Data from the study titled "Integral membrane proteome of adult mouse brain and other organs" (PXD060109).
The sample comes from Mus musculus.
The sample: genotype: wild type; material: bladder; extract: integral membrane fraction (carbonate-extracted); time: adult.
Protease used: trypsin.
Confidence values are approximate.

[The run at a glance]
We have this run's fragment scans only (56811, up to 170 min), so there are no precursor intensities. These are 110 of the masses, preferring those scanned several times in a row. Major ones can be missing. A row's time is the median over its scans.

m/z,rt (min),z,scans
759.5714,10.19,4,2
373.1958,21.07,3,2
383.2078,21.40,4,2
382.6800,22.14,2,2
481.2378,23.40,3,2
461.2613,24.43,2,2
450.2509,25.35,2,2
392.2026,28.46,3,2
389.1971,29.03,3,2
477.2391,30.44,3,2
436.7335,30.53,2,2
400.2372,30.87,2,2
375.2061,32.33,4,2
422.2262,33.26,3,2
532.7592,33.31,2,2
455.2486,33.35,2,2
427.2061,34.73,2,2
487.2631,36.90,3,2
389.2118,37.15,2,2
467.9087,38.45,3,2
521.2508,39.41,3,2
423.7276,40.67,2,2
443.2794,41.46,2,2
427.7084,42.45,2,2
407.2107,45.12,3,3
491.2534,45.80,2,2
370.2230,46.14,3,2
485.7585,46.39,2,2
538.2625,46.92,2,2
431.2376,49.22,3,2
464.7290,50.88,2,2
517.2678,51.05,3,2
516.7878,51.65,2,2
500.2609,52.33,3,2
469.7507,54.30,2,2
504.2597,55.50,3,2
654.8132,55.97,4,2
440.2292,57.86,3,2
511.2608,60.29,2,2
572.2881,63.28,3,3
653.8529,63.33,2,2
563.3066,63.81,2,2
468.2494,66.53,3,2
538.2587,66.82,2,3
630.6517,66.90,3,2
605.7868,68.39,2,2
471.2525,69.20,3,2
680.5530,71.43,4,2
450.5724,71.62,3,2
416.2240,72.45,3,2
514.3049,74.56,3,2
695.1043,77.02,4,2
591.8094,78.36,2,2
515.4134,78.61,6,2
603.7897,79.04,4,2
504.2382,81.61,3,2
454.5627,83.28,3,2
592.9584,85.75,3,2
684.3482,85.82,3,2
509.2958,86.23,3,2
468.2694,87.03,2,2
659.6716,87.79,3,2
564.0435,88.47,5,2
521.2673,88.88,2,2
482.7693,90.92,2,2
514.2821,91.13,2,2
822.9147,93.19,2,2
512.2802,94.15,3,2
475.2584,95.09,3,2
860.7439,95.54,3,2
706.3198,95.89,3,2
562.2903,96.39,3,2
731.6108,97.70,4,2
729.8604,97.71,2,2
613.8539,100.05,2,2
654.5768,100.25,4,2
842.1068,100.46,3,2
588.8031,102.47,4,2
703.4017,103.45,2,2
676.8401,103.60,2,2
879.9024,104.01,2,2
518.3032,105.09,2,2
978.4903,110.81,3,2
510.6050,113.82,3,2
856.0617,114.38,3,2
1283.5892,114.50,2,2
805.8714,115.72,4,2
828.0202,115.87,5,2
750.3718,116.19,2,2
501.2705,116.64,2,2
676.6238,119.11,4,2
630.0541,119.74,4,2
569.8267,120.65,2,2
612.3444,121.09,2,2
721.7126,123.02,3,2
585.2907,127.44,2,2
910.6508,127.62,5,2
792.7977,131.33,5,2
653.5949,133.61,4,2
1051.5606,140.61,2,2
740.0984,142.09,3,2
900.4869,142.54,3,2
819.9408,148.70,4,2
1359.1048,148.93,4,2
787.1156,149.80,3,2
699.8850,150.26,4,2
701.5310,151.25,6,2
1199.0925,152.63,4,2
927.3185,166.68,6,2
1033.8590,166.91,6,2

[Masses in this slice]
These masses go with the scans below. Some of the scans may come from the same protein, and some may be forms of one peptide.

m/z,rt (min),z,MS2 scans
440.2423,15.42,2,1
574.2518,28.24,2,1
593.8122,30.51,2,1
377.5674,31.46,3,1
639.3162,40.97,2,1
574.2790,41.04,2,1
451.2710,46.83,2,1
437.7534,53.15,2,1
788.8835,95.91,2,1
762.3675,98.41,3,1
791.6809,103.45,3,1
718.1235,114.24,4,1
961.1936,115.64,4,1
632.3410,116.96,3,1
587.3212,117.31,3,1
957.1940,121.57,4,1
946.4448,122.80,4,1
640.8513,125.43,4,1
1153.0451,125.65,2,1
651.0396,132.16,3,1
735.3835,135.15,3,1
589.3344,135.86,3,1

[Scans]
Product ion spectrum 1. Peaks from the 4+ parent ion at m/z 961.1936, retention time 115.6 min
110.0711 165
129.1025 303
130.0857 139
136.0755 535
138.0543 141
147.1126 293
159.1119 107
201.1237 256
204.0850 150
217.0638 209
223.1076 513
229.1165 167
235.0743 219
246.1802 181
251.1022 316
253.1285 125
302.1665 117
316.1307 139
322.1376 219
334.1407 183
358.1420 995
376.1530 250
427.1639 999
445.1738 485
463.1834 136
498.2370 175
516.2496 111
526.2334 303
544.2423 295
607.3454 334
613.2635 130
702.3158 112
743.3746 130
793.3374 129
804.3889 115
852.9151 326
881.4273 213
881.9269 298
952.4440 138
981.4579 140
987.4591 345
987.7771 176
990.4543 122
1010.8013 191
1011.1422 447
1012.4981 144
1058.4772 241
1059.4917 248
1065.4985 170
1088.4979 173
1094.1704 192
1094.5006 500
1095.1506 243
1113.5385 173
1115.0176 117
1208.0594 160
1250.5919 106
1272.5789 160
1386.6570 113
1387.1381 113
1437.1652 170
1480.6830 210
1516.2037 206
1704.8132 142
Matches:
* EVM(+15.99)SVSYASTNLEWLH(+57.02)GC(+57.02)PPPYHTFEEPTYVK | 0.70
From: Cytochrome c oxidase subunit 1 (Mtco1, P00397), if the peptide is right
Ion assignments:
110.0711 165 (imm H)
129.1025 303 (y1-H2O)
130.0857 139 (y1-NH3)
136.0755 535 (imm Y)
138.0543 141 (none)
147.1126 293 (y1)
159.1119 107 (none)
201.1237 256 (a2)
204.0850 150 (none)
217.0638 209 (internal M(+15.99)S-H2O)
223.1076 513 (internal SY-CO)
229.1165 167 (b2)
235.0743 219 (internal M(+15.99)S)
246.1802 181 (y2)
251.1022 316 (internal SY)
253.1285 125 (none)
302.1665 117 (none)
316.1307 139 (internal VM(+15.99)S-H2O)
322.1376 219 (internal SYA)
334.1407 183 (internal VM(+15.99)S)
358.1420 995 (b3-H2O)
376.1530 250 (b3)
427.1639 999 (none)
445.1738 485 (b4-H2O)
463.1834 136 (b4)
498.2370 175 (y8-NH3++)
516.2496 111 (none)
526.2334 303 (none)
544.2423 295 (b5-H2O)
607.3454 334 (y5)
613.2635 130 (none)
702.3158 112 (none)
743.3746 130 (none)
793.3374 129 (none)
804.3889 115 (y13++)
852.9151 326 (y14++)
881.4273 213 (none)
881.9269 298 (none)
952.4440 138 (none)
981.4579 140 (none)
987.4591 345 (none)
987.7771 176 (none)
990.4543 122 (none)
1010.8013 191 (y25+++)
1011.1422 447 (y25+++ 13C)
1012.4981 144 (y8)
1058.4772 241 (y17++)
1059.4917 248 (none)
1065.4985 170 (none)
1088.4979 173 (none)
1094.1704 192 (y27+++)
1094.5006 500 (y27+++ 13C)
1095.1506 243 (none)
1113.5385 173 (y9)
1115.0176 117 (y18++)
1208.0594 160 (y19++)
1250.5919 106 (y10)
1272.5789 160 (y20++)
1386.6570 113 (none)
1387.1381 113 (none)
1437.1652 170 (none)
1480.6830 210 (none)
1516.2037 206 (none)
1704.8132 142 (y14)

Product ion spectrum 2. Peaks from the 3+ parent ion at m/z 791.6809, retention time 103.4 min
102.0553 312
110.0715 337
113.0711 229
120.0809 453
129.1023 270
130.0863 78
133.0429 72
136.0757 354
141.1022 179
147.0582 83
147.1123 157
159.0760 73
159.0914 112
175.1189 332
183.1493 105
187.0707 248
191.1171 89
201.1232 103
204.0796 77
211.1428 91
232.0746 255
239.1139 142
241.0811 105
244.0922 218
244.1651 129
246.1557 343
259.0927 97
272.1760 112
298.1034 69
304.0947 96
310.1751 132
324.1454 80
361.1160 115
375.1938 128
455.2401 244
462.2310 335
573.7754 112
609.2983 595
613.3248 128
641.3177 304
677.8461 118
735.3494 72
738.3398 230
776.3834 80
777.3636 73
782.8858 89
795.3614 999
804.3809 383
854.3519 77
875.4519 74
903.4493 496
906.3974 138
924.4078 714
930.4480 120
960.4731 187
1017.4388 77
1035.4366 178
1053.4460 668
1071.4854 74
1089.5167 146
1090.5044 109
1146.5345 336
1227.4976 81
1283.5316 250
Matches: no peptide assigned

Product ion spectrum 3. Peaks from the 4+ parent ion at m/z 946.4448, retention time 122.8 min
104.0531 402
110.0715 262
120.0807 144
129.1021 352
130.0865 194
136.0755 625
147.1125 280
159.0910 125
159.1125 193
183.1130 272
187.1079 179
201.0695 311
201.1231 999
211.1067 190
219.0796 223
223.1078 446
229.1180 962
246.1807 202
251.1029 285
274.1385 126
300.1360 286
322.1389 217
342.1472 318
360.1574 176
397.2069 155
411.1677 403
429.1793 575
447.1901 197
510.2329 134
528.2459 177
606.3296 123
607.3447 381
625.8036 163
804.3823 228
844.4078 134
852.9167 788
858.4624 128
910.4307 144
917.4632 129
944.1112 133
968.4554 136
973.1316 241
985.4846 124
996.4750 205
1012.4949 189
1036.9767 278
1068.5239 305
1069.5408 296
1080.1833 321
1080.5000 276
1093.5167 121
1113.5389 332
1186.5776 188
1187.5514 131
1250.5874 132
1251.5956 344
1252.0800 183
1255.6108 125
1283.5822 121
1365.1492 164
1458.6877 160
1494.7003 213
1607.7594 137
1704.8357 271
Matches:
* EVMSVSYASTNLEWLHGC(+71.04)PPPYHTFEEPTYVK | 0.75
From: Cytochrome c oxidase subunit 1 (Mtco1, P00397), if the peptide is right
Ion assignments:
104.0531 402 (imm M)
110.0715 262 (imm H)
120.0807 144 (imm F)
129.1021 352 (y1-H2O)
130.0865 194 (y1-NH3)
136.0755 625 (imm Y)
147.1125 280 (y1)
159.0910 125 (imm W)
159.1125 193 (internal SV-CO)
183.1130 272 (none)
187.1079 179 (internal SV)
201.0695 311 (internal MS-H2O)
201.1231 999 (a2)
211.1067 190 (b2-H2O)
219.0796 223 (internal MS)
223.1078 446 (internal SY-CO)
229.1180 962 (b2)
246.1807 202 (y2)
251.1029 285 (internal SY)
274.1385 126 (internal SVS)
300.1360 286 (none)
322.1389 217 (internal SYA)
342.1472 318 (b3-H2O)
360.1574 176 (b3)
397.2069 155 (none)
411.1677 403 (none)
429.1793 575 (b4-H2O)
447.1901 197 (b4)
510.2329 134 (none)
528.2459 177 (b5-H2O)
606.3296 123 (none)
607.3447 381 (y5)
625.8036 163 (y10++)
804.3823 228 (y13++)
844.4078 134 (y14-NH3++)
852.9167 788 (y14++)
858.4624 128 (none)
910.4307 144 (none)
917.4632 129 (none)
944.1112 133 (none)
968.4554 136 (y16++)
973.1316 241 (none)
985.4846 124 (none)
996.4750 205 (y25+++)
1012.4949 189 (y8)
1036.9767 278 (y17++)
1068.5239 305 (none)
1069.5408 296 (none)
1080.1833 321 (none)
1080.5000 276 (none)
1093.5167 121 (y18++)
1113.5389 332 (y9)
1186.5776 188 (y19++)
1187.5514 131 (none)
1250.5874 132 (y10)
1251.5956 344 (none)
1252.0800 183 (none)
1255.6108 125 (none)
1283.5822 121 (none)
1365.1492 164 (none)
1458.6877 160 (y24++)
1494.7003 213 (none)
1607.7594 137 (y13)
1704.8357 271 (y14)

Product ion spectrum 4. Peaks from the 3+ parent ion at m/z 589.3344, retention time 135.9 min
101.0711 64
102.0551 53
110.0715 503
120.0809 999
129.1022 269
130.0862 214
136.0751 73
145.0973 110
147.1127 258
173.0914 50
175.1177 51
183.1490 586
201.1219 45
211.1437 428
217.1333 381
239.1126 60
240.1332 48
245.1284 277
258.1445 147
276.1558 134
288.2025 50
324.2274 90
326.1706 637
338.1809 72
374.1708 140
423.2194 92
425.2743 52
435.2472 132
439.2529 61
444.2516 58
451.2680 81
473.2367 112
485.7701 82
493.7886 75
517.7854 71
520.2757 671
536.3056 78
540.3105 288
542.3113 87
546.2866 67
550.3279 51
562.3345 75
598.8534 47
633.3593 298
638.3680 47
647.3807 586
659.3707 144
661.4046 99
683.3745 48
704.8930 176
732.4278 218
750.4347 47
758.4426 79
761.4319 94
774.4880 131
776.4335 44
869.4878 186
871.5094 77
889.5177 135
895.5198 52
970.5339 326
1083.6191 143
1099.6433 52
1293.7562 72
Matches:
* FPLDPLITHVLPFEK | 0.99
From: Alcohol dehydrogenase 1 (Adh1, P00329)
Ion assignments:
101.0711 64 (none)
102.0551 53 (imm E)
110.0715 503 (imm H)
120.0809 999 (imm F)
129.1022 269 (y1-H2O)
130.0862 214 (y1-NH3)
136.0751 73 (none)
145.0973 110 (none)
147.1127 258 (y1)
173.0914 50 (none)
175.1177 51 (none)
183.1490 586 (internal PL-CO)
201.1219 45 (none)
211.1437 428 (internal PL)
217.1333 381 (a2)
239.1126 60 (internal TH)
240.1332 48 (none)
245.1284 277 (b2)
258.1445 147 (y2-H2O)
276.1558 134 (y2)
288.2025 50 (none)
324.2274 90 (internal PLI)
326.1706 637 (internal PLD)
338.1809 72 (internal THV)
374.1708 140 (internal PFE)
423.2194 92 (y3)
425.2743 52 (internal PLIT)
435.2472 132 (y7++)
439.2529 61 (internal LDPL)
444.2516 58 (none)
451.2680 81 (internal ITHV)
473.2367 112 (b4)
485.7701 82 (y8++)
493.7886 75 (none)
517.7854 71 (b9++)
520.2757 671 (y4)
536.3056 78 (internal PLDPL)
540.3105 288 (y14+++)
542.3113 87 (y9++)
546.2866 67 (none)
550.3279 51 (none)
562.3345 75 (internal PLITH)
598.8534 47 (y10++)
633.3593 298 (y5)
638.3680 47 (none)
647.3807 586 (y11++)
659.3707 144 (none)
661.4046 99 (internal PLITHV)
683.3745 48 (b6)
704.8930 176 (y12++)
732.4278 218 (y6)
750.4347 47 (none)
758.4426 79 (none)
761.4319 94 (y13++)
774.4880 131 (none)
776.4335 44 (none)
869.4878 186 (y7)
871.5094 77 (none)
889.5177 135 (none)
895.5198 52 (none)
970.5339 326 (y8)
1083.6191 143 (y9)
1099.6433 52 (none)
1293.7562 72 (y11)

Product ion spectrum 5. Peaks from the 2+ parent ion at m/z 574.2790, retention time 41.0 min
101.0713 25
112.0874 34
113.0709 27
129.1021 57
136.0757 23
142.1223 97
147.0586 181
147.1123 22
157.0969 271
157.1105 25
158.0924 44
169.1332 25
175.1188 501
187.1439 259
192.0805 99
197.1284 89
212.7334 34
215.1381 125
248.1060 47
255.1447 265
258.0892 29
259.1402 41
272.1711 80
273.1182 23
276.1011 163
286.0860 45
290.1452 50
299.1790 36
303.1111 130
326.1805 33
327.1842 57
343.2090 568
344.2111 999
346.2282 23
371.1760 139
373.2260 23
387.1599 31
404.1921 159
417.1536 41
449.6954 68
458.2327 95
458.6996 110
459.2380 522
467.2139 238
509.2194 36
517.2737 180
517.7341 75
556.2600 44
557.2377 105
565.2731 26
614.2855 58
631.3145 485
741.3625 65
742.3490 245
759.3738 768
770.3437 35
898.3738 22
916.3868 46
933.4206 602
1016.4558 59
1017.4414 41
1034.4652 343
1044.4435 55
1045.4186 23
Matches: no peptide assigned

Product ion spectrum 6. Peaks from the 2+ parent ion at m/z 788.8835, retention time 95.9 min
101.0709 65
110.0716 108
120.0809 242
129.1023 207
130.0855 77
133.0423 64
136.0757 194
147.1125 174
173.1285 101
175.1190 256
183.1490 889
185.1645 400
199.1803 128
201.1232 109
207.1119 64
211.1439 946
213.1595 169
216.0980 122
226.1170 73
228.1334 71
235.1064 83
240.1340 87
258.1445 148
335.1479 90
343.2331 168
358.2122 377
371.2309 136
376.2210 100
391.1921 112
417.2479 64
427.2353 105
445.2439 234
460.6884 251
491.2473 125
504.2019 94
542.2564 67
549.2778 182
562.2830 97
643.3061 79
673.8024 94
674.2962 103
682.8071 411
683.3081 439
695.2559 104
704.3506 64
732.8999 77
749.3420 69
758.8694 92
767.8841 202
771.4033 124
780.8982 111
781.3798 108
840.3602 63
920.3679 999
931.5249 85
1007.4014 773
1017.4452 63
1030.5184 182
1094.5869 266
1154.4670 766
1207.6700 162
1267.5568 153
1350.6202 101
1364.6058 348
Matches:
* VIPLFSPQC(+57.02)GE(+14.02)C(+57.02)R | 0.85
From: Alcohol dehydrogenase 1 (Adh1, P00329)
Ion assignments:
101.0709 65 (imm Q)
110.0716 108 (none)
120.0809 242 (imm F)
129.1023 207 (none)
130.0855 77 (none)
133.0423 64 (imm C(cam))
136.0757 194 (none)
147.1125 174 (none)
173.1285 101 (none)
175.1190 256 (y1)
183.1490 889 (internal IP-CO)
185.1645 400 (a2)
199.1803 128 (none)
201.1232 109 (none)
207.1119 64 (internal FS-CO)
211.1439 946 (internal IP)
213.1595 169 (b2)
216.0980 122 (none)
226.1170 73 (internal PQ)
228.1334 71 (none)
235.1064 83 (internal FS)
240.1340 87 (none)
258.1445 148 (none)
335.1479 90 (y2)
343.2331 168 (none)
358.2122 377 (internal PLF)
371.2309 136 (none)
376.2210 100 (none)
391.1921 112 (none)
417.2479 64 (none)
427.2353 105 (none)
445.2439 234 (internal PLFS)
460.6884 251 (y7++)
491.2473 125 (none)
504.2019 94 (y8++)
542.2564 67 (none)
549.2778 182 (none)
562.2830 97 (none)
643.3061 79 (none)
673.8024 94 (y11-H2O++)
674.2962 103 (y11-NH3++)
682.8071 411 (y11++)
683.3081 439 (y11++ 13C)
695.2559 104 (y5)
704.3506 64 (none)
732.8999 77 (none)
749.3420 69 (none)
758.8694 92 (none)
767.8841 202 (none)
771.4033 124 (none)
780.8982 111 (none)
781.3798 108 (none)
840.3602 63 (none)
920.3679 999 (y7)
931.5249 85 (none)
1007.4014 773 (y8)
1017.4452 63 (none)
1030.5184 182 (none)
1094.5869 266 (none)
1154.4670 766 (y9)
1207.6700 162 (none)
1267.5568 153 (y10)
1350.6202 101 (none)
1364.6058 348 (y11)

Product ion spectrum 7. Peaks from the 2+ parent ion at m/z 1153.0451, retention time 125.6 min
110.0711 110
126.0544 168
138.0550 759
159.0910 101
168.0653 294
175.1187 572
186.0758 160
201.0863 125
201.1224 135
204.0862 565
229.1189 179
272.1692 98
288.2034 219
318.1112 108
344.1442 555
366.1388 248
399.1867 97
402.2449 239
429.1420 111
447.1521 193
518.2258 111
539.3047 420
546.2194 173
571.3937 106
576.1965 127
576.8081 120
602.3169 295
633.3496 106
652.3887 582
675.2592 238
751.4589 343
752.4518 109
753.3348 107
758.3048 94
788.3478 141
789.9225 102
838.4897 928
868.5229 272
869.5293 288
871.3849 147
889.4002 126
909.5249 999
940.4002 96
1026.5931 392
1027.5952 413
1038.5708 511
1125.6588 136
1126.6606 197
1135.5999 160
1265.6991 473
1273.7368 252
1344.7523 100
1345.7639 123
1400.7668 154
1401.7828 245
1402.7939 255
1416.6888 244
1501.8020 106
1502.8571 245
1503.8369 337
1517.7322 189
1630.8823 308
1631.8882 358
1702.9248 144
Matches:
* AEDM(+15.99)AELTC(+57.02)LNEASVLHNLR via the M+3 peak | 0.99
From: Myosin-14 (Myh14, Q6URW6)
Ion assignments:
110.0711 110 (imm H)
126.0544 168 (none)
138.0550 759 (none)
159.0910 101 (none)
168.0653 294 (none)
175.1187 572 (y1)
186.0758 160 (none)
201.0863 125 (b2)
201.1224 135 (none)
204.0862 565 (none)
229.1189 179 (none)
272.1692 98 (none)
288.2034 219 (y2)
318.1112 108 (none)
344.1442 555 (none)
366.1388 248 (none)
399.1867 97 (none)
402.2449 239 (y3)
429.1420 111 (none)
447.1521 193 (none)
518.2258 111 (none)
539.3047 420 (y4)
546.2194 173 (none)
571.3937 106 (none)
576.1965 127 (none)
576.8081 120 (y10++)
602.3169 295 (none)
633.3496 106 (y11++)
652.3887 582 (y5)
675.2592 238 (none)
751.4589 343 (y6)
752.4518 109 (none)
753.3348 107 (none)
758.3048 94 (b7-H2O)
788.3478 141 (none)
789.9225 102 (none)
838.4897 928 (y7)
868.5229 272 (none)
869.5293 288 (none)
871.3849 147 (none)
889.4002 126 (none)
909.5249 999 (y8)
940.4002 96 (none)
1026.5931 392 (none)
1027.5952 413 (none)
1038.5708 511 (y9)
1125.6588 136 (none)
1126.6606 197 (none)
1135.5999 160 (y10-NH3)
1265.6991 473 (y11)
1273.7368 252 (none)
1344.7523 100 (none)
1345.7639 123 (none)
1400.7668 154 (none)
1401.7828 245 (none)
1402.7939 255 (none)
1416.6888 244 (none)
1501.8020 106 (none)
1502.8571 245 (none)
1503.8369 337 (none)
1517.7322 189 (none)
1630.8823 308 (none)
1631.8882 358 (none)
1702.9248 144 (none)

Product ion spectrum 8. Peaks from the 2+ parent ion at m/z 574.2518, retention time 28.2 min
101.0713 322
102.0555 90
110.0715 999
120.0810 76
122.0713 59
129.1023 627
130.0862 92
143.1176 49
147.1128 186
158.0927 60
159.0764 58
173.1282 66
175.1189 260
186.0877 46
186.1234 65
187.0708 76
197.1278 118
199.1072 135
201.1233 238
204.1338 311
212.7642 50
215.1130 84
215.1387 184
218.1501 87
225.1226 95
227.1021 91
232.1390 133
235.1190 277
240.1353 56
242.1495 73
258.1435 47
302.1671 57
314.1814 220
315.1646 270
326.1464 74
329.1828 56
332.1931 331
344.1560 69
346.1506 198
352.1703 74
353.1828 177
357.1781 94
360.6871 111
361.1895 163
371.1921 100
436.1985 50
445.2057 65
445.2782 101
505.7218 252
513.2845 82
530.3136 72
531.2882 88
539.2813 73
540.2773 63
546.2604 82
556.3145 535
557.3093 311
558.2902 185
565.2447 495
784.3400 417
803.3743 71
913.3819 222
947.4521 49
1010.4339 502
Matches:
* HPESNFC(+71.04)SR | 0.75
From: Alcohol dehydrogenase 1 (Adh1, P00329), if the peptide is right
Ion assignments:
101.0713 322 (none)
102.0555 90 (imm E)
110.0715 999 (imm H)
120.0810 76 (imm F)
122.0713 59 (none)
129.1023 627 (none)
130.0862 92 (none)
143.1176 49 (none)
147.1128 186 (none)
158.0927 60 (y1-NH3)
159.0764 58 (none)
173.1282 66 (none)
175.1189 260 (y1)
186.0877 46 (none)
186.1234 65 (none)
187.0708 76 (none)
197.1278 118 (none)
199.1072 135 (none)
201.1233 238 (none)
204.1338 311 (none)
212.7642 50 (none)
215.1130 84 (none)
215.1387 184 (none)
218.1501 87 (none)
225.1226 95 (none)
227.1021 91 (none)
232.1390 133 (none)
235.1190 277 (b2)
240.1353 56 (none)
242.1495 73 (none)
258.1435 47 (none)
302.1671 57 (none)
314.1814 220 (none)
315.1646 270 (none)
326.1464 74 (none)
329.1828 56 (none)
332.1931 331 (none)
344.1560 69 (none)
346.1506 198 (b3-H2O)
352.1703 74 (none)
353.1828 177 (none)
357.1781 94 (none)
360.6871 111 (none)
361.1895 163 (none)
371.1921 100 (none)
436.1985 50 (y3)
445.2057 65 (none)
445.2782 101 (none)
505.7218 252 (y8++)
513.2845 82 (none)
530.3136 72 (none)
531.2882 88 (none)
539.2813 73 (none)
540.2773 63 (none)
546.2604 82 (none)
556.3145 535 (none)
557.3093 311 (none)
558.2902 185 (none)
565.2447 495 (none)
784.3400 417 (y6)
803.3743 71 (none)
913.3819 222 (y7)
947.4521 49 (none)
1010.4339 502 (y8)

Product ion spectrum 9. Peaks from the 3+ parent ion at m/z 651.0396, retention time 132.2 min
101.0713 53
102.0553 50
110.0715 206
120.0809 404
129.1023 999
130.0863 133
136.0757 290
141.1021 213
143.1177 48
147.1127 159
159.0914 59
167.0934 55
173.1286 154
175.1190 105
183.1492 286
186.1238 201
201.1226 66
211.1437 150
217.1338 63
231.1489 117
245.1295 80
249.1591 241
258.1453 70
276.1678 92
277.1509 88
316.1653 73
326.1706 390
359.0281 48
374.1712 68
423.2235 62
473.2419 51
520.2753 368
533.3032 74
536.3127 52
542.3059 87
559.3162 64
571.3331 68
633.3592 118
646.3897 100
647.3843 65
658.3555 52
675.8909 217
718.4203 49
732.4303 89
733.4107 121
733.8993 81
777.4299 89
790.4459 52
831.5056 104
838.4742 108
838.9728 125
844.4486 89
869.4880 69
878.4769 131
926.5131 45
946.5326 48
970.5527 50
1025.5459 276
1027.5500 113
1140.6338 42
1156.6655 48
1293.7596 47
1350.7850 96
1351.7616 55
Against scan 4, this peptide measures about 185.12 Da heavier. Shared peaks include that scan's y1, y3, y4, y5 and y6.
Matches:
* KFPLDPLITH(+57.02)VLPFEK | 0.60
* KFPLD(+57.02)PLITHVLPFEK | 0.10
Localization is not certain.
From: Alcohol dehydrogenase 1 (Adh1, P00329), if the peptide is right
Ion assignments, assuming the first:
101.0713 53 (none)
102.0553 50 (imm E)
110.0715 206 (imm H)
120.0809 404 (imm F)
129.1023 999 (y1-H2O)
130.0863 133 (y1-NH3)
136.0757 290 (none)
141.1021 213 (none)
143.1177 48 (none)
147.1127 159 (y1)
159.0914 59 (none)
167.0934 55 (none)
173.1286 154 (none)
175.1190 105 (none)
183.1492 286 (none)
186.1238 201 (none)
201.1226 66 (none)
211.1437 150 (none)
217.1338 63 (none)
231.1489 117 (none)
245.1295 80 (none)
249.1591 241 (none)
258.1453 70 (y2-H2O)
276.1678 92 (b2)
277.1509 88 (none)
316.1653 73 (none)
326.1706 390 (internal PLD)
359.0281 48 (none)
374.1712 68 (internal PFE)
423.2235 62 (y3)
473.2419 51 (internal FPLD)
520.2753 368 (y4)
533.3032 74 (none)
536.3127 52 (none)
542.3059 87 (none)
559.3162 64 (y14+++)
571.3331 68 (none)
633.3592 118 (y5)
646.3897 100 (none)
647.3843 65 (none)
658.3555 52 (none)
675.8909 217 (y11++)
718.4203 49 (internal PLITH(+57.02)V)
732.4303 89 (y6)
733.4107 121 (y12++)
733.8993 81 (none)
777.4299 89 (none)
790.4459 52 (none)
831.5056 104 (none)
838.4742 108 (b14++)
838.9728 125 (b14++ 13C)
844.4486 89 (none)
869.4880 69 (none)
878.4769 131 (none)
926.5131 45 (y7)
946.5326 48 (none)
970.5527 50 (none)
1025.5459 276 (none)
1027.5500 113 (y8)
1140.6338 42 (y9)
1156.6655 48 (none)
1293.7596 47 (none)
1350.7850 96 (y11)
1351.7616 55 (none)

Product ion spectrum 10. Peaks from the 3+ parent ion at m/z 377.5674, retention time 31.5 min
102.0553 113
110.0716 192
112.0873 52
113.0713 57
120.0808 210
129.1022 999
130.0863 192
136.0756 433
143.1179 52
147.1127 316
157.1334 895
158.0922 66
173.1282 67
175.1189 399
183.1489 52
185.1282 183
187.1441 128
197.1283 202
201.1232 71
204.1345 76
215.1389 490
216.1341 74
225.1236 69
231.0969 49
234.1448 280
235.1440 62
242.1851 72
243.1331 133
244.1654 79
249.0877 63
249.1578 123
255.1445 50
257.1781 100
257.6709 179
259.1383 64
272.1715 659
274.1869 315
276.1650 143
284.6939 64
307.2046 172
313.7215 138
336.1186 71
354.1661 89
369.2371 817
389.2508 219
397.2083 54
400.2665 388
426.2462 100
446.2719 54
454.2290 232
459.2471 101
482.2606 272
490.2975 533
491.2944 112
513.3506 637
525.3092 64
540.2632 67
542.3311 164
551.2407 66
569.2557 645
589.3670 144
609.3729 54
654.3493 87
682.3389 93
Matches:
* KKDAVVTITR | 0.99
From: ATP-binding cassette sub-family A member 9 (Abca9, Q8K449)
Ion assignments:
102.0553 113 (none)
110.0716 192 (none)
112.0873 52 (imm R-NH3)
113.0713 57 (none)
120.0808 210 (none)
129.1022 999 (b2++)
130.0863 192 (none)
136.0756 433 (none)
143.1179 52 (none)
147.1127 316 (none)
157.1334 895 (none)
158.0922 66 (y1-NH3)
173.1282 67 (none)
175.1189 399 (y1)
183.1489 52 (none)
185.1282 183 (none)
187.1441 128 (none)
197.1283 202 (none)
201.1232 71 (none)
204.1345 76 (none)
215.1389 490 (none)
216.1341 74 (none)
225.1236 69 (none)
231.0969 49 (none)
234.1448 280 (none)
235.1440 62 (none)
242.1851 72 (none)
243.1331 133 (none)
244.1654 79 (none)
249.0877 63 (none)
249.1578 123 (none)
255.1445 50 (none)
257.1781 100 (none)
257.6709 179 (none)
259.1383 64 (y2-NH3)
272.1715 659 (none)
274.1869 315 (none)
276.1650 143 (y2)
284.6939 64 (none)
307.2046 172 (none)
313.7215 138 (none)
336.1186 71 (none)
354.1661 89 (none)
369.2371 817 (none)
389.2508 219 (y3)
397.2083 54 (none)
400.2665 388 (none)
426.2462 100 (none)
446.2719 54 (none)
454.2290 232 (none)
459.2471 101 (none)
482.2606 272 (none)
490.2975 533 (y4)
491.2944 112 (none)
513.3506 637 (none)
525.3092 64 (none)
540.2632 67 (none)
542.3311 164 (b5)
551.2407 66 (none)
569.2557 645 (none)
589.3670 144 (y5)
609.3729 54 (none)
654.3493 87 (none)
682.3389 93 (none)

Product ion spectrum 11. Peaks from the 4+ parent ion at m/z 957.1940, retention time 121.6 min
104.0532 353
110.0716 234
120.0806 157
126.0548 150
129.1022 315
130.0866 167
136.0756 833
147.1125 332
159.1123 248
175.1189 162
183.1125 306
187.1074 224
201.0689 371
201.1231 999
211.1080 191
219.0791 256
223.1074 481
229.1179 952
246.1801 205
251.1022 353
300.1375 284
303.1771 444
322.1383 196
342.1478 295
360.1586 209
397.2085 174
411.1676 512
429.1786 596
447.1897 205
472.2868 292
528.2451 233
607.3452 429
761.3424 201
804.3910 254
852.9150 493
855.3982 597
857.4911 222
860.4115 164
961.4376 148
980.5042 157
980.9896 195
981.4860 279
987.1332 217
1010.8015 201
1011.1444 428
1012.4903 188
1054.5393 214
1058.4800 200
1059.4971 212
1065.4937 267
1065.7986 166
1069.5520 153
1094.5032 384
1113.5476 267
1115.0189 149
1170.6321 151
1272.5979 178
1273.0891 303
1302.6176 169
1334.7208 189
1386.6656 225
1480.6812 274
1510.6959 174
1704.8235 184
Matches:
* EVMSVSYASTNLEWLH(+57.02)GC(+57.02)PPPYHTFEEPTYVK | 0.90
From: Cytochrome c oxidase subunit 1 (Mtco1, P00397)
Ion assignments:
104.0532 353 (imm M)
110.0716 234 (imm H)
120.0806 157 (imm F)
126.0548 150 (none)
129.1022 315 (y1-H2O)
130.0866 167 (y1-NH3)
136.0756 833 (imm Y)
147.1125 332 (y1)
159.1123 248 (internal SV-CO)
175.1189 162 (none)
183.1125 306 (none)
187.1074 224 (internal SV)
201.0689 371 (internal MS-H2O)
201.1231 999 (a2)
211.1080 191 (b2-H2O)
219.0791 256 (internal MS)
223.1074 481 (internal SY-CO)
229.1179 952 (b2)
246.1801 205 (y2)
251.1022 353 (internal SY)
300.1375 284 (none)
303.1771 444 (none)
322.1383 196 (internal SYA)
342.1478 295 (b3-H2O)
360.1586 209 (b3)
397.2085 174 (none)
411.1676 512 (none)
429.1786 596 (b4-H2O)
447.1897 205 (b4)
472.2868 292 (none)
528.2451 233 (b5-H2O)
607.3452 429 (y5)
761.3424 201 (none)
804.3910 254 (y13++)
852.9150 493 (y14++)
855.3982 597 (none)
857.4911 222 (none)
860.4115 164 (none)
961.4376 148 (y16++)
980.5042 157 (none)
980.9896 195 (none)
981.4860 279 (none)
987.1332 217 (y24+++)
1010.8015 201 (y25+++)
1011.1444 428 (y25+++ 13C)
1012.4903 188 (y8)
1054.5393 214 (none)
1058.4800 200 (y17++)
1059.4971 212 (none)
1065.4937 267 (none)
1065.7986 166 (none)
1069.5520 153 (none)
1094.5032 384 (none)
1113.5476 267 (y9)
1115.0189 149 (y18++)
1170.6321 151 (none)
1272.5979 178 (y20++)
1273.0891 303 (y20++ 13C)
1302.6176 169 (none)
1334.7208 189 (none)
1386.6656 225 (none)
1480.6812 274 (none)
1510.6959 174 (y12)
1704.8235 184 (y14)

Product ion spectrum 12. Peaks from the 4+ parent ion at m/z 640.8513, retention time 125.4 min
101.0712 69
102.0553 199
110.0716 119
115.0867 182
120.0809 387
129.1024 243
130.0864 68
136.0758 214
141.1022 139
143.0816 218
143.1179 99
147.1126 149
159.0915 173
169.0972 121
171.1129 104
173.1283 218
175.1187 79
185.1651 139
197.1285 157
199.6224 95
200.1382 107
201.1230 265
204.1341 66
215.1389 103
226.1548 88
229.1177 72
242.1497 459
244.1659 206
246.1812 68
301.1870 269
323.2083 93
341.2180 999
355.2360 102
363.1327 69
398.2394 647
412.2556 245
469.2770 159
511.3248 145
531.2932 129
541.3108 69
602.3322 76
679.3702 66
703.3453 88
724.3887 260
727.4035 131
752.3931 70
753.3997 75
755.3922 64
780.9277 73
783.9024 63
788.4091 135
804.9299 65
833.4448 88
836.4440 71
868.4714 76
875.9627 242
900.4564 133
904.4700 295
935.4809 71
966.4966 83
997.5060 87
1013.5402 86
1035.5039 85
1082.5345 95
Matches: no peptide assigned

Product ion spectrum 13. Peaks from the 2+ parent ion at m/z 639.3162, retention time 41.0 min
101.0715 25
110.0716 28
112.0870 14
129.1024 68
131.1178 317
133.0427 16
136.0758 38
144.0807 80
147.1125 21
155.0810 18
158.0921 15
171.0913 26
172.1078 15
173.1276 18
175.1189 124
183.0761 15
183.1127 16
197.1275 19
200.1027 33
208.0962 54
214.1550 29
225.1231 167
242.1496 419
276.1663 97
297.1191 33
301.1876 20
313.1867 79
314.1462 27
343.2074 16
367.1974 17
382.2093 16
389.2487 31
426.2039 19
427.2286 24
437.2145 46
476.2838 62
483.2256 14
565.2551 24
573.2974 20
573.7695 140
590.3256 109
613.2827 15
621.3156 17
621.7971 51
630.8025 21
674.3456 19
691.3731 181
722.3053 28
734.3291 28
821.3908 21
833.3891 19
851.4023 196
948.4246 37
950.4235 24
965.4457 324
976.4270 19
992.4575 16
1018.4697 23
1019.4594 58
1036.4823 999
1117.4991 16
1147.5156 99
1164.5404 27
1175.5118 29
Matches:
* LQANC(+57.02)TNSITR | 0.99
From: Transmembrane protein 120A (Tmem120a, Q8C1E7)
Ion assignments:
101.0715 25 (imm Q)
110.0716 28 (none)
112.0870 14 (imm R-NH3)
129.1024 68 (none)
131.1178 317 (none)
133.0427 16 (imm C(cam))
136.0758 38 (none)
144.0807 80 (none)
147.1125 21 (none)
155.0810 18 (none)
158.0921 15 (y1-NH3)
171.0913 26 (none)
172.1078 15 (internal QA-CO)
173.1276 18 (none)
175.1189 124 (y1)
183.0761 15 (none)
183.1127 16 (none)
197.1275 19 (none)
200.1027 33 (internal QA)
208.0962 54 (none)
214.1550 29 (a2)
225.1231 167 (b2-NH3)
242.1496 419 (b2)
276.1663 97 (y2)
297.1191 33 (none)
301.1876 20 (none)
313.1867 79 (b3)
314.1462 27 (internal QAN)
343.2074 16 (none)
367.1974 17 (none)
382.2093 16 (none)
389.2487 31 (y3)
426.2039 19 (y7++)
427.2286 24 (b4)
437.2145 46 (none)
476.2838 62 (y4)
483.2256 14 (y8++)
565.2551 24 (none)
573.2974 20 (y5-NH3)
573.7695 140 (y10-H2O++)
590.3256 109 (y5)
613.2827 15 (none)
621.3156 17 (none)
621.7971 51 (none)
630.8025 21 (prec-NH3++)
674.3456 19 (y6-NH3)
691.3731 181 (y6)
722.3053 28 (none)
734.3291 28 (none)
821.3908 21 (none)
833.3891 19 (y7-H2O)
851.4023 196 (y7)
948.4246 37 (y8-NH3)
950.4235 24 (none)
965.4457 324 (y8)
976.4270 19 (none)
992.4575 16 (none)
1018.4697 23 (y9-H2O)
1019.4594 58 (y9-NH3)
1036.4823 999 (y9)
1117.4991 16 (none)
1147.5156 99 (y10-NH3)
1164.5404 27 (y10)
1175.5118 29 (none)

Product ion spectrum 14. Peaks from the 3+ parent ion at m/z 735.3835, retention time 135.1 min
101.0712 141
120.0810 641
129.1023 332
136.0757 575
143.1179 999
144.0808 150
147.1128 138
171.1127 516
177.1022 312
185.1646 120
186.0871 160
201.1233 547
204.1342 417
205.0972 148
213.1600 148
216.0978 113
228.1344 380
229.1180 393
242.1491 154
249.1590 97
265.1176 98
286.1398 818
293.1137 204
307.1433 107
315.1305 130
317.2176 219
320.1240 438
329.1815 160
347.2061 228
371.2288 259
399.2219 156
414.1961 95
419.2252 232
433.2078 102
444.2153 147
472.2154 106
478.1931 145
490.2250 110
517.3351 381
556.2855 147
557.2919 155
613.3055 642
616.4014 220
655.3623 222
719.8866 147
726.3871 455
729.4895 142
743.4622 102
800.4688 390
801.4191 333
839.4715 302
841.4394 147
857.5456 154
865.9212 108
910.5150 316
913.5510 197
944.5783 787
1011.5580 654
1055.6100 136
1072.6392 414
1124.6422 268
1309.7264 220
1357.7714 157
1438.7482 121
Matches:
* GLGFDIYEGQITALLGHSGAGK | 0.99
From: ATP-binding cassette sub-family A member 9 (Abca9, Q8K449)
Ion assignments:
101.0712 141 (imm Q)
120.0810 641 (imm F)
129.1023 332 (y1-H2O)
136.0757 575 (imm Y)
143.1179 999 (a2)
144.0808 150 (none)
147.1128 138 (y1)
171.1127 516 (b2)
177.1022 312 (internal GF-CO)
185.1646 120 (none)
186.0871 160 (internal GQ)
201.1233 547 (internal DI-CO)
204.1342 417 (y2)
205.0972 148 (internal GF)
213.1600 148 (none)
216.0978 113 (internal SGA)
228.1344 380 (b3)
229.1180 393 (internal DI)
242.1491 154 (internal QI)
249.1590 97 (none)
265.1176 98 (internal YE-CO)
286.1398 818 (none)
293.1137 204 (internal YE)
307.1433 107 (none)
315.1305 130 (internal EGQ)
317.2176 219 (none)
320.1240 438 (internal GFD)
329.1815 160 (none)
347.2061 228 (none)
371.2288 259 (none)
399.2219 156 (none)
414.1961 95 (none)
419.2252 232 (y5)
433.2078 102 (internal LGFD)
444.2153 147 (none)
472.2154 106 (b5-H2O)
478.1931 145 (internal YEGQ)
490.2250 110 (b5)
517.3351 381 (none)
556.2855 147 (y6)
557.2919 155 (none)
613.3055 642 (y7)
616.4014 220 (none)
655.3623 222 (y14++)
719.8866 147 (y15++)
726.3871 455 (y8)
729.4895 142 (none)
743.4622 102 (none)
800.4688 390 (none)
801.4191 333 (y16++)
839.4715 302 (y9)
841.4394 147 (none)
857.5456 154 (none)
865.9212 108 (none)
910.5150 316 (y10)
913.5510 197 (none)
944.5783 787 (none)
1011.5580 654 (y11)
1055.6100 136 (none)
1072.6392 414 (none)
1124.6422 268 (y12)
1309.7264 220 (y14)
1357.7714 157 (none)
1438.7482 121 (none)

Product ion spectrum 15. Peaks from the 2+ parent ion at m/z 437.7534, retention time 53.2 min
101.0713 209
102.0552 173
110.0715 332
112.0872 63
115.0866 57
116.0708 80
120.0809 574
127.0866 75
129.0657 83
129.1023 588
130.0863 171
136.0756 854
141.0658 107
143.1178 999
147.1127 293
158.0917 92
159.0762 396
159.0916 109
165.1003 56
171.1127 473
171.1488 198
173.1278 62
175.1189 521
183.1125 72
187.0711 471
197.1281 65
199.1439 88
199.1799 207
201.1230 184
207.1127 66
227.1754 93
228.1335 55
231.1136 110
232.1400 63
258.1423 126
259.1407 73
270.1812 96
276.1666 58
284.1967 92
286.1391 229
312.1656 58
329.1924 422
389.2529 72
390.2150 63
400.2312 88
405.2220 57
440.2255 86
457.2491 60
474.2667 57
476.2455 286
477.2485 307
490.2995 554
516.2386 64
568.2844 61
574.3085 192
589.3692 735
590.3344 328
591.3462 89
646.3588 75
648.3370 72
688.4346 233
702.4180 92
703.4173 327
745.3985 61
Compared with scan 10, this peptide measures about 256.19 Da lighter. Recurring here: scan 10's y1, y2, y3, y4 and y5. Moved by the same mass: scan 10's b5 to 286.1391 (b3 here).
Matches:
* DAVVTITR | 0.99
From: ATP-binding cassette sub-family A member 9 (Abca9, Q8K449)
Ion assignments:
101.0713 209 (none)
102.0552 173 (none)
110.0715 332 (none)
112.0872 63 (imm R-NH3)
115.0866 57 (none)
116.0708 80 (none)
120.0809 574 (none)
127.0866 75 (none)
129.0657 83 (none)
129.1023 588 (none)
130.0863 171 (none)
136.0756 854 (none)
141.0658 107 (none)
143.1178 999 (none)
147.1127 293 (none)
158.0917 92 (y1-NH3)
159.0762 396 (a2)
159.0916 109 (none)
165.1003 56 (none)
171.1127 473 (none)
171.1488 198 (none)
173.1278 62 (none)
175.1189 521 (y1)
183.1125 72 (none)
187.0711 471 (b2)
197.1281 65 (none)
199.1439 88 (none)
199.1799 207 (none)
201.1230 184 (none)
207.1127 66 (none)
227.1754 93 (none)
228.1335 55 (none)
231.1136 110 (none)
232.1400 63 (none)
258.1423 126 (a3)
259.1407 73 (y2-NH3)
270.1812 96 (internal AVV)
276.1666 58 (y2)
284.1967 92 (none)
286.1391 229 (b3)
312.1656 58 (none)
329.1924 422 (none)
389.2529 72 (y3)
390.2150 63 (none)
400.2312 88 (none)
405.2220 57 (none)
440.2255 86 (none)
457.2491 60 (none)
474.2667 57 (none)
476.2455 286 (none)
477.2485 307 (none)
490.2995 554 (y4)
516.2386 64 (none)
568.2844 61 (none)
574.3085 192 (none)
589.3692 735 (y5)
590.3344 328 (none)
591.3462 89 (none)
646.3588 75 (none)
648.3370 72 (none)
688.4346 233 (y6)
702.4180 92 (none)
703.4173 327 (none)
745.3985 61 (none)

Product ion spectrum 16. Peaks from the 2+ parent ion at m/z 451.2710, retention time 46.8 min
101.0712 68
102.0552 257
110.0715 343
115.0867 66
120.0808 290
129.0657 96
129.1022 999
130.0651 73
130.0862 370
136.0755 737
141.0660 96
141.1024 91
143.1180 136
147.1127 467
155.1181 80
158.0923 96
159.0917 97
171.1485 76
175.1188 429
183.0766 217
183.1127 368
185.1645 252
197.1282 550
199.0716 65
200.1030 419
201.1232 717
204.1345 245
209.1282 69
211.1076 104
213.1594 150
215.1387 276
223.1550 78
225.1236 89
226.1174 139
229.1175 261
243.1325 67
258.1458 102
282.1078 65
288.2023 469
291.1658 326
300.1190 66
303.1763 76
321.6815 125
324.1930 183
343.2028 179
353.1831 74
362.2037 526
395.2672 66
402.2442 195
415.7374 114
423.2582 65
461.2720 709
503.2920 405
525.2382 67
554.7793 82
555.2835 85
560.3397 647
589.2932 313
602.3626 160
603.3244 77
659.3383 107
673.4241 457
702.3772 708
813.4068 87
Matches:
* EVIVVASGK | 0.99
From: Iron-sulfur cluster transfer protein NUBPL (Nubpl, Q9CWD8)
Ion assignments:
101.0712 68 (none)
102.0552 257 (a1)
110.0715 343 (none)
115.0867 66 (none)
120.0808 290 (none)
129.0657 96 (none)
129.1022 999 (y1-H2O)
130.0651 73 (none)
130.0862 370 (y1-NH3)
136.0755 737 (none)
141.0660 96 (none)
141.1024 91 (none)
143.1180 136 (none)
147.1127 467 (y1)
155.1181 80 (none)
158.0923 96 (none)
159.0917 97 (none)
171.1485 76 (none)
175.1188 429 (none)
183.0766 217 (none)
183.1127 368 (none)
185.1645 252 (none)
197.1282 550 (none)
199.0716 65 (none)
200.1030 419 (none)
201.1232 717 (a2)
204.1345 245 (y2)
209.1282 69 (none)
211.1076 104 (b2-H2O)
213.1594 150 (none)
215.1387 276 (none)
223.1550 78 (none)
225.1236 89 (none)
226.1174 139 (none)
229.1175 261 (b2)
243.1325 67 (none)
258.1458 102 (internal VAS)
282.1078 65 (none)
288.2023 469 (none)
291.1658 326 (y3)
300.1190 66 (none)
303.1763 76 (none)
321.6815 125 (none)
324.1930 183 (b3-H2O)
343.2028 179 (none)
353.1831 74 (none)
362.2037 526 (y4)
395.2672 66 (none)
402.2442 195 (none)
415.7374 114 (none)
423.2582 65 (b4-H2O)
461.2720 709 (y5)
503.2920 405 (none)
525.2382 67 (none)
554.7793 82 (none)
555.2835 85 (none)
560.3397 647 (y6)
589.2932 313 (none)
602.3626 160 (none)
603.3244 77 (none)
659.3383 107 (none)
673.4241 457 (y7)
702.3772 708 (none)
813.4068 87 (none)

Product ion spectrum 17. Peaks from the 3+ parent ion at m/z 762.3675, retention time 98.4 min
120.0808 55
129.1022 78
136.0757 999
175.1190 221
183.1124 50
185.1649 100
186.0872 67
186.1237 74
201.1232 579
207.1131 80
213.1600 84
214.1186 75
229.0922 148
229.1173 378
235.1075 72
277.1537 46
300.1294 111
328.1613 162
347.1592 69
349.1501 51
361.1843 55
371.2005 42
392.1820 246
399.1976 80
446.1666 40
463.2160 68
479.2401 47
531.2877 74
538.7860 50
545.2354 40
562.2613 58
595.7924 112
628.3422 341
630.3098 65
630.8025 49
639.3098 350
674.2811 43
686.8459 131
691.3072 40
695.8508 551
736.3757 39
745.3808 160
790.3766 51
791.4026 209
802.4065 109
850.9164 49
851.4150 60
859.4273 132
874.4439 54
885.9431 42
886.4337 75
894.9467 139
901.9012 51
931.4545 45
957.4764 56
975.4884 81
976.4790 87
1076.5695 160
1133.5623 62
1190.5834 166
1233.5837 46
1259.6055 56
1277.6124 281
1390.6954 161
Matches: no reliable match

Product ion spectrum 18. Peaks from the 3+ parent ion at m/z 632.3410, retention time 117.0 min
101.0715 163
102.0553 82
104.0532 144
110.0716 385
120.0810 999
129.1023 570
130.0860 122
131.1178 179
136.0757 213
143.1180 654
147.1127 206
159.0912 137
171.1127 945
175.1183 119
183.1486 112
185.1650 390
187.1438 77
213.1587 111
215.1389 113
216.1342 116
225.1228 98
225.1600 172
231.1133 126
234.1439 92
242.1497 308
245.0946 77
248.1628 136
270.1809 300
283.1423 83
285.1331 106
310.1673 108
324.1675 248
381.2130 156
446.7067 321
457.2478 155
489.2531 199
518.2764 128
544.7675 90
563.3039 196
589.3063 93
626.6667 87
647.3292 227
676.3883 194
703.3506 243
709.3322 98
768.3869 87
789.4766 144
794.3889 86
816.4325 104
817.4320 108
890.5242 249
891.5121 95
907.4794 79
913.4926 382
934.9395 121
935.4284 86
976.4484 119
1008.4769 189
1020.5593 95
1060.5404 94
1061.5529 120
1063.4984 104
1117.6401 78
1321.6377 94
Matches:
* KN(-17.03)GGLGHMNITLLSDITK | 0.65
From: Thioredoxin-dependent peroxide reductase, mitochondrial (Prdx3, P20108), if the peptide is right
Ion assignments:
101.0715 163 (none)
102.0553 82 (none)
104.0532 144 (imm M)
110.0716 385 (imm H)
120.0810 999 (none)
129.1023 570 (y1-H2O)
130.0860 122 (y1-NH3)
131.1178 179 (none)
136.0757 213 (none)
143.1180 654 (none)
147.1127 206 (y1)
159.0912 137 (none)
171.1127 945 (none)
175.1183 119 (none)
183.1486 112 (none)
185.1650 390 (none)
187.1438 77 (none)
213.1587 111 (none)
215.1389 113 (none)
216.1342 116 (none)
225.1228 98 (none)
225.1600 172 (none)
231.1133 126 (none)
234.1439 92 (none)
242.1497 308 (none)
245.0946 77 (none)
248.1628 136 (y2)
270.1809 300 (none)
283.1423 83 (b3)
285.1331 106 (none)
310.1673 108 (none)
324.1675 248 (b7++)
381.2130 156 (none)
446.7067 321 (b9++)
457.2478 155 (none)
489.2531 199 (none)
518.2764 128 (none)
544.7675 90 (b11-H2O++)
563.3039 196 (y5)
589.3063 93 (none)
626.6667 87 (prec-NH3+++)
647.3292 227 (b7)
676.3883 194 (y6)
703.3506 243 (none)
709.3322 98 (none)
768.3869 87 (none)
789.4766 144 (y7)
794.3889 86 (none)
816.4325 104 (none)
817.4320 108 (none)
890.5242 249 (y8)
891.5121 95 (none)
907.4794 79 (none)
913.4926 382 (none)
934.9395 121 (none)
935.4284 86 (none)
976.4484 119 (none)
1008.4769 189 (none)
1020.5593 95 (none)
1060.5404 94 (none)
1061.5529 120 (none)
1063.4984 104 (none)
1117.6401 78 (y10)
1321.6377 94 (none)

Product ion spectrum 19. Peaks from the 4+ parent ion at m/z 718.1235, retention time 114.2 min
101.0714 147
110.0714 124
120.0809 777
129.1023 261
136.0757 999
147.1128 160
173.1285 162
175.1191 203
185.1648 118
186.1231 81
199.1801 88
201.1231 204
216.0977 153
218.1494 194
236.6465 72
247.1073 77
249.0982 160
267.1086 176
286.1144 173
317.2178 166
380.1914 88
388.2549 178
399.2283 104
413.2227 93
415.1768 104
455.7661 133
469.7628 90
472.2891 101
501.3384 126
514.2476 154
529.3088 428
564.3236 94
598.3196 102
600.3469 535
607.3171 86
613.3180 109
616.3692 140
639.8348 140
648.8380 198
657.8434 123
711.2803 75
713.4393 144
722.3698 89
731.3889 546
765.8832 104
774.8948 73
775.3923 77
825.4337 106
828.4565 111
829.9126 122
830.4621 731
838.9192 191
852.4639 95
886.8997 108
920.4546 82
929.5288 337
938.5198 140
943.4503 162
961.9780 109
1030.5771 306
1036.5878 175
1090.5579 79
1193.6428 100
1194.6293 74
Matches:
* GKQIHNFISTSTFSQYTVVDDIAVAK | 0.99
From: Alcohol dehydrogenase 1 (Adh1, P00329)
Ion assignments:
101.0714 147 (imm Q)
110.0714 124 (imm H)
120.0809 777 (imm F)
129.1023 261 (y1-H2O)
136.0757 999 (imm Y)
147.1128 160 (y1)
173.1285 162 (none)
175.1191 203 (none)
185.1648 118 (none)
186.1231 81 (b2)
199.1801 88 (none)
201.1231 204 (y2-NH3)
216.0977 153 (internal SQ)
218.1494 194 (y2)
236.6465 72 (none)
247.1073 77 (none)
249.0982 160 (none)
267.1086 176 (none)
286.1144 173 (none)
317.2178 166 (y3)
380.1914 88 (none)
388.2549 178 (y4)
399.2283 104 (none)
413.2227 93 (b7++)
415.1768 104 (none)
455.7661 133 (none)
469.7628 90 (b8++)
472.2891 101 (none)
501.3384 126 (y5)
514.2476 154 (none)
529.3088 428 (none)
564.3236 94 (b5)
598.3196 102 (b11-H2O++)
600.3469 535 (none)
607.3171 86 (b11++)
613.3180 109 (none)
616.3692 140 (y6)
639.8348 140 (none)
648.8380 198 (b12-H2O++)
657.8434 123 (b12++)
711.2803 75 (none)
713.4393 144 (none)
722.3698 89 (b13-H2O++)
731.3889 546 (y7)
765.8832 104 (b14-H2O++)
774.8948 73 (b14++)
775.3923 77 (b14++ 13C)
825.4337 106 (b7)
828.4565 111 (none)
829.9126 122 (b15-H2O++)
830.4621 731 (y8)
838.9192 191 (b15++)
852.4639 95 (none)
886.8997 108 (none)
920.4546 82 (b16++)
929.5288 337 (y9)
938.5198 140 (b8)
943.4503 162 (none)
961.9780 109 (b17-H2O++)
1030.5771 306 (y10)
1036.5878 175 (none)
1090.5579 79 (none)
1193.6428 100 (y11)
1194.6293 74 (none)

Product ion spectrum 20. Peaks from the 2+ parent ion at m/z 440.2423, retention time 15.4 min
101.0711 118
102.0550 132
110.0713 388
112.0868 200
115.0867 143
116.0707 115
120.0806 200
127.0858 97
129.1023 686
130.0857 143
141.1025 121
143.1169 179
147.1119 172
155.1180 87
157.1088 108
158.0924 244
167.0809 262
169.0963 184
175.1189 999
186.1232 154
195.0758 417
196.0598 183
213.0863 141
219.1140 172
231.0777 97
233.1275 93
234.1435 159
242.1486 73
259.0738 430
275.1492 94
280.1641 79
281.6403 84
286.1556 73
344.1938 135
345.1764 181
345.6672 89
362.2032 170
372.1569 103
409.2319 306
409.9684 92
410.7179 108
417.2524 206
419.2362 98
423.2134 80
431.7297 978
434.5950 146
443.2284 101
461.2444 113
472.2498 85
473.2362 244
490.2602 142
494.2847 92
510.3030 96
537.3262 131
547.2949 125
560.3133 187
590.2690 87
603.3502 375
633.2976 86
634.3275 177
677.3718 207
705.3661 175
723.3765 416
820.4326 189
Matches:
* RYVQSAR | 0.99
From: Lanosterol synthase (Lss, Q8BLN5)
Ion assignments:
101.0711 118 (imm Q)
102.0550 132 (none)
110.0713 388 (none)
112.0868 200 (imm R-NH3)
115.0867 143 (none)
116.0707 115 (none)
120.0806 200 (none)
127.0858 97 (none)
129.1023 686 (none)
130.0857 143 (none)
141.1025 121 (none)
143.1169 179 (none)
147.1119 172 (none)
155.1180 87 (none)
157.1088 108 (y1-H2O)
158.0924 244 (y1-NH3)
167.0809 262 (none)
169.0963 184 (none)
175.1189 999 (y1)
186.1232 154 (none)
195.0758 417 (none)
196.0598 183 (none)
213.0863 141 (none)
219.1140 172 (none)
231.0777 97 (none)
233.1275 93 (none)
234.1435 159 (none)
242.1486 73 (none)
259.0738 430 (none)
275.1492 94 (none)
280.1641 79 (none)
281.6403 84 (none)
286.1556 73 (none)
344.1938 135 (none)
345.1764 181 (none)
345.6672 89 (none)
362.2032 170 (none)
372.1569 103 (none)
409.2319 306 (none)
409.9684 92 (none)
410.7179 108 (none)
417.2524 206 (none)
419.2362 98 (b3)
423.2134 80 (none)
431.7297 978 (prec-NH3++)
434.5950 146 (none)
443.2284 101 (none)
461.2444 113 (y4)
472.2498 85 (none)
473.2362 244 (none)
490.2602 142 (none)
494.2847 92 (none)
510.3030 96 (none)
537.3262 131 (none)
547.2949 125 (b4)
560.3133 187 (y5)
590.2690 87 (none)
603.3502 375 (none)
633.2976 86 (none)
634.3275 177 (b5)
677.3718 207 (a6)
705.3661 175 (b6)
723.3765 416 (y6)
820.4326 189 (none)

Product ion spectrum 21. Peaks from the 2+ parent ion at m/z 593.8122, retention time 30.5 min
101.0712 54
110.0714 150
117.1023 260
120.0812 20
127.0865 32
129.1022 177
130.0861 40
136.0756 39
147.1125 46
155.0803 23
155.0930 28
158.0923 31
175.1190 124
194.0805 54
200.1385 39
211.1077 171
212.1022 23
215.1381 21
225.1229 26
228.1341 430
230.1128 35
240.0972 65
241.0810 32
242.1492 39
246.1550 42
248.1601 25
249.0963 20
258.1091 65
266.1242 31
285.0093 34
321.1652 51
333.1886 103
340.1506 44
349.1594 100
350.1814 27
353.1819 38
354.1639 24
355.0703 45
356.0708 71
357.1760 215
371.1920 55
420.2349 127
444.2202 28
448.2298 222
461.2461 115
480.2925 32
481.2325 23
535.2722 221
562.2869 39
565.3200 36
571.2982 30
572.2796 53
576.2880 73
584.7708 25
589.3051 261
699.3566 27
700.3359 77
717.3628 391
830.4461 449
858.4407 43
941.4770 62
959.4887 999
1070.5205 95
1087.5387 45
Matches:
* VQELQQQSAR | 0.99
From: Myosin-14 (Myh14, Q6URW6)
Ion assignments:
101.0712 54 (imm Q)
110.0714 150 (none)
117.1023 260 (none)
120.0812 20 (none)
127.0865 32 (none)
129.1022 177 (none)
130.0861 40 (none)
136.0756 39 (none)
147.1125 46 (none)
155.0803 23 (none)
155.0930 28 (none)
158.0923 31 (y1-NH3)
175.1190 124 (y1)
194.0805 54 (none)
200.1385 39 (a2)
211.1077 171 (b2-NH3)
212.1022 23 (none)
215.1381 21 (none)
225.1229 26 (none)
228.1341 430 (b2)
230.1128 35 (internal QE-CO)
240.0972 65 (internal QE-H2O)
241.0810 32 (none)
242.1492 39 (internal LQ)
246.1550 42 (y2)
248.1601 25 (none)
249.0963 20 (none)
258.1091 65 (internal QE)
266.1242 31 (none)
285.0093 34 (none)
321.1652 51 (none)
333.1886 103 (y3)
340.1506 44 (b3-NH3)
349.1594 100 (none)
350.1814 27 (y6-H2O++)
353.1819 38 (internal QEL-H2O)
354.1639 24 (none)
355.0703 45 (none)
356.0708 71 (none)
357.1760 215 (b3)
371.1920 55 (internal QEL)
420.2349 127 (none)
444.2202 28 (y4-NH3)
448.2298 222 (none)
461.2461 115 (y4)
480.2925 32 (none)
481.2325 23 (none)
535.2722 221 (y9-H2O++)
562.2869 39 (none)
565.3200 36 (none)
571.2982 30 (y5-H2O)
572.2796 53 (y5-NH3)
576.2880 73 (none)
584.7708 25 (none)
589.3051 261 (y5)
699.3566 27 (y6-H2O)
700.3359 77 (y6-NH3)
717.3628 391 (y6)
830.4461 449 (y7)
858.4407 43 (none)
941.4770 62 (none)
959.4887 999 (y8)
1070.5205 95 (y9-NH3)
1087.5387 45 (y9)

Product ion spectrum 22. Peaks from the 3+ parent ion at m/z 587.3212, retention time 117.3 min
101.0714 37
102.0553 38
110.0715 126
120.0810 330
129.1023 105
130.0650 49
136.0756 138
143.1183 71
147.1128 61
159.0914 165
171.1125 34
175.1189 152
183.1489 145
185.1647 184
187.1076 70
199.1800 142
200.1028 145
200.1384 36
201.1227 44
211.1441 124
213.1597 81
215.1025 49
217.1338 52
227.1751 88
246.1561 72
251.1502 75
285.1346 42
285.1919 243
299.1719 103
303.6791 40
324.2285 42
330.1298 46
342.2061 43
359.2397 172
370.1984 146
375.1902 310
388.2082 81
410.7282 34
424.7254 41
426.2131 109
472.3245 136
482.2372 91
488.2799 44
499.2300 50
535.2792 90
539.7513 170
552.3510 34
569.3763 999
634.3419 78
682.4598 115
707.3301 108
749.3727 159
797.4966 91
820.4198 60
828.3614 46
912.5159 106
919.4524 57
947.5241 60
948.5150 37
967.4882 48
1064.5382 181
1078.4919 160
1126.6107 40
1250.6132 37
Matches:
* HLHFVDVDDLPIIAR | 0.99
From: von Willebrand factor A domain-containing protein 1 (Vwa1, Q8R2Z5)
Ion assignments:
101.0714 37 (none)
102.0553 38 (none)
110.0715 126 (imm H)
120.0810 330 (imm F)
129.1023 105 (none)
130.0650 49 (none)
136.0756 138 (none)
143.1183 71 (none)
147.1128 61 (none)
159.0914 165 (none)
171.1125 34 (none)
175.1189 152 (y1)
183.1489 145 (internal LP-CO)
185.1647 184 (none)
187.1076 70 (internal VD-CO)
199.1800 142 (internal II-CO)
200.1028 145 (none)
200.1384 36 (none)
201.1227 44 (none)
211.1441 124 (internal LP)
213.1597 81 (none)
215.1025 49 (internal VD)
217.1338 52 (none)
227.1751 88 (internal II)
246.1561 72 (y2)
251.1502 75 (b2)
285.1346 42 (internal HF)
285.1919 243 (y5++)
299.1719 103 (none)
303.6791 40 (none)
324.2285 42 (internal LPI)
330.1298 46 (internal DVD)
342.2061 43 (none)
359.2397 172 (y3)
370.1984 146 (b3-H2O)
375.1902 310 (b6++)
388.2082 81 (b3)
410.7282 34 (none)
424.7254 41 (b7++)
426.2131 109 (none)
472.3245 136 (y4)
482.2372 91 (b8++)
488.2799 44 (none)
499.2300 50 (internal HFVD)
535.2792 90 (b4)
539.7513 170 (b9++)
552.3510 34 (y5-NH3)
569.3763 999 (y5)
634.3419 78 (b5)
682.4598 115 (y6)
707.3301 108 (none)
749.3727 159 (b6)
797.4966 91 (none)
820.4198 60 (none)
828.3614 46 (none)
912.5159 106 (y8)
919.4524 57 (none)
947.5241 60 (none)
948.5150 37 (none)
967.4882 48 (none)
1064.5382 181 (none)
1078.4919 160 (b9)
1126.6107 40 (y10)
1250.6132 37 (none)

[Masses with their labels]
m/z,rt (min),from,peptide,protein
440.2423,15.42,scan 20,RYVQSAR,Lss
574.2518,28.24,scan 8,HPESNFC(+71.04)SR (uncertain),"Adh1, if the peptide is right"
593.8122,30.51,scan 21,VQELQQQSAR,Myh14
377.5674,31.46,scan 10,KKDAVVTITR,Abca9
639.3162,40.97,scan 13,LQANC(+57.02)TNSITR,Tmem120a
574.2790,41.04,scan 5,unknown,-
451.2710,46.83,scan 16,EVIVVASGK,Nubpl
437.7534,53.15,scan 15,DAVVTITR,Abca9
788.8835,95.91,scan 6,VIPLFSPQC(+57.02)GE(+14.02)C(+57.02)R,Adh1
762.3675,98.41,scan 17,unknown,-
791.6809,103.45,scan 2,unknown,-
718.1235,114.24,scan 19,GKQIHNFISTSTFSQYTVVDDIAVAK,Adh1
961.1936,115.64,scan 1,EVM(+15.99)SVSYASTNLEWLH(+57.02)GC(+57.02)PPPYHTFEEPTYVK (uncertain),"Mtco1, if the peptide is right"
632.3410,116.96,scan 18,KN(-17.03)GGLGHMNITLLSDITK (uncertain),"Prdx3, if the peptide is right"
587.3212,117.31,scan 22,HLHFVDVDDLPIIAR,Vwa1
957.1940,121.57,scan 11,EVMSVSYASTNLEWLH(+57.02)GC(+57.02)PPPYHTFEEPTYVK,Mtco1
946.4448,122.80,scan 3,EVMSVSYASTNLEWLHGC(+71.04)PPPYHTFEEPTYVK (uncertain),"Mtco1, if the peptide is right"
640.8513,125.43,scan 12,unknown,-
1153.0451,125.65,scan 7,AEDM(+15.99)AELTC(+57.02)LNEASVLHNLR via the M+3 peak,Myh14
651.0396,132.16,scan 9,KFPLDPLITH(+57.02)VLPFEK (uncertain),"Adh1, if the peptide is right"
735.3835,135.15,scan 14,GLGFDIYEGQITALLGHSGAGK,Abca9
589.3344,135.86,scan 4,FPLDPLITHVLPFEK,Adh1

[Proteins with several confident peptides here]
- Scans 4, 6 and 19: 3 peptides of Alcohol dehydrogenase 1 (Adh1, P00329). These scans cover residues 90-102, 135-160 and 341-355 of its 375 residues. Scans 8 and 9 may belong here too.
- Scans 7 and 21: 2 peptides of Myosin-14 (Myh14, Q6URW6). These scans cover residues 103-122 and 885-894 of its 2000 residues.
- Scans 10, 14 and 15: 3 peptides of ATP-binding cassette sub-family A member 9 (Abca9, Q8K449). These scans cover residues 502-523 and 1393-1402 of its 1623 residues.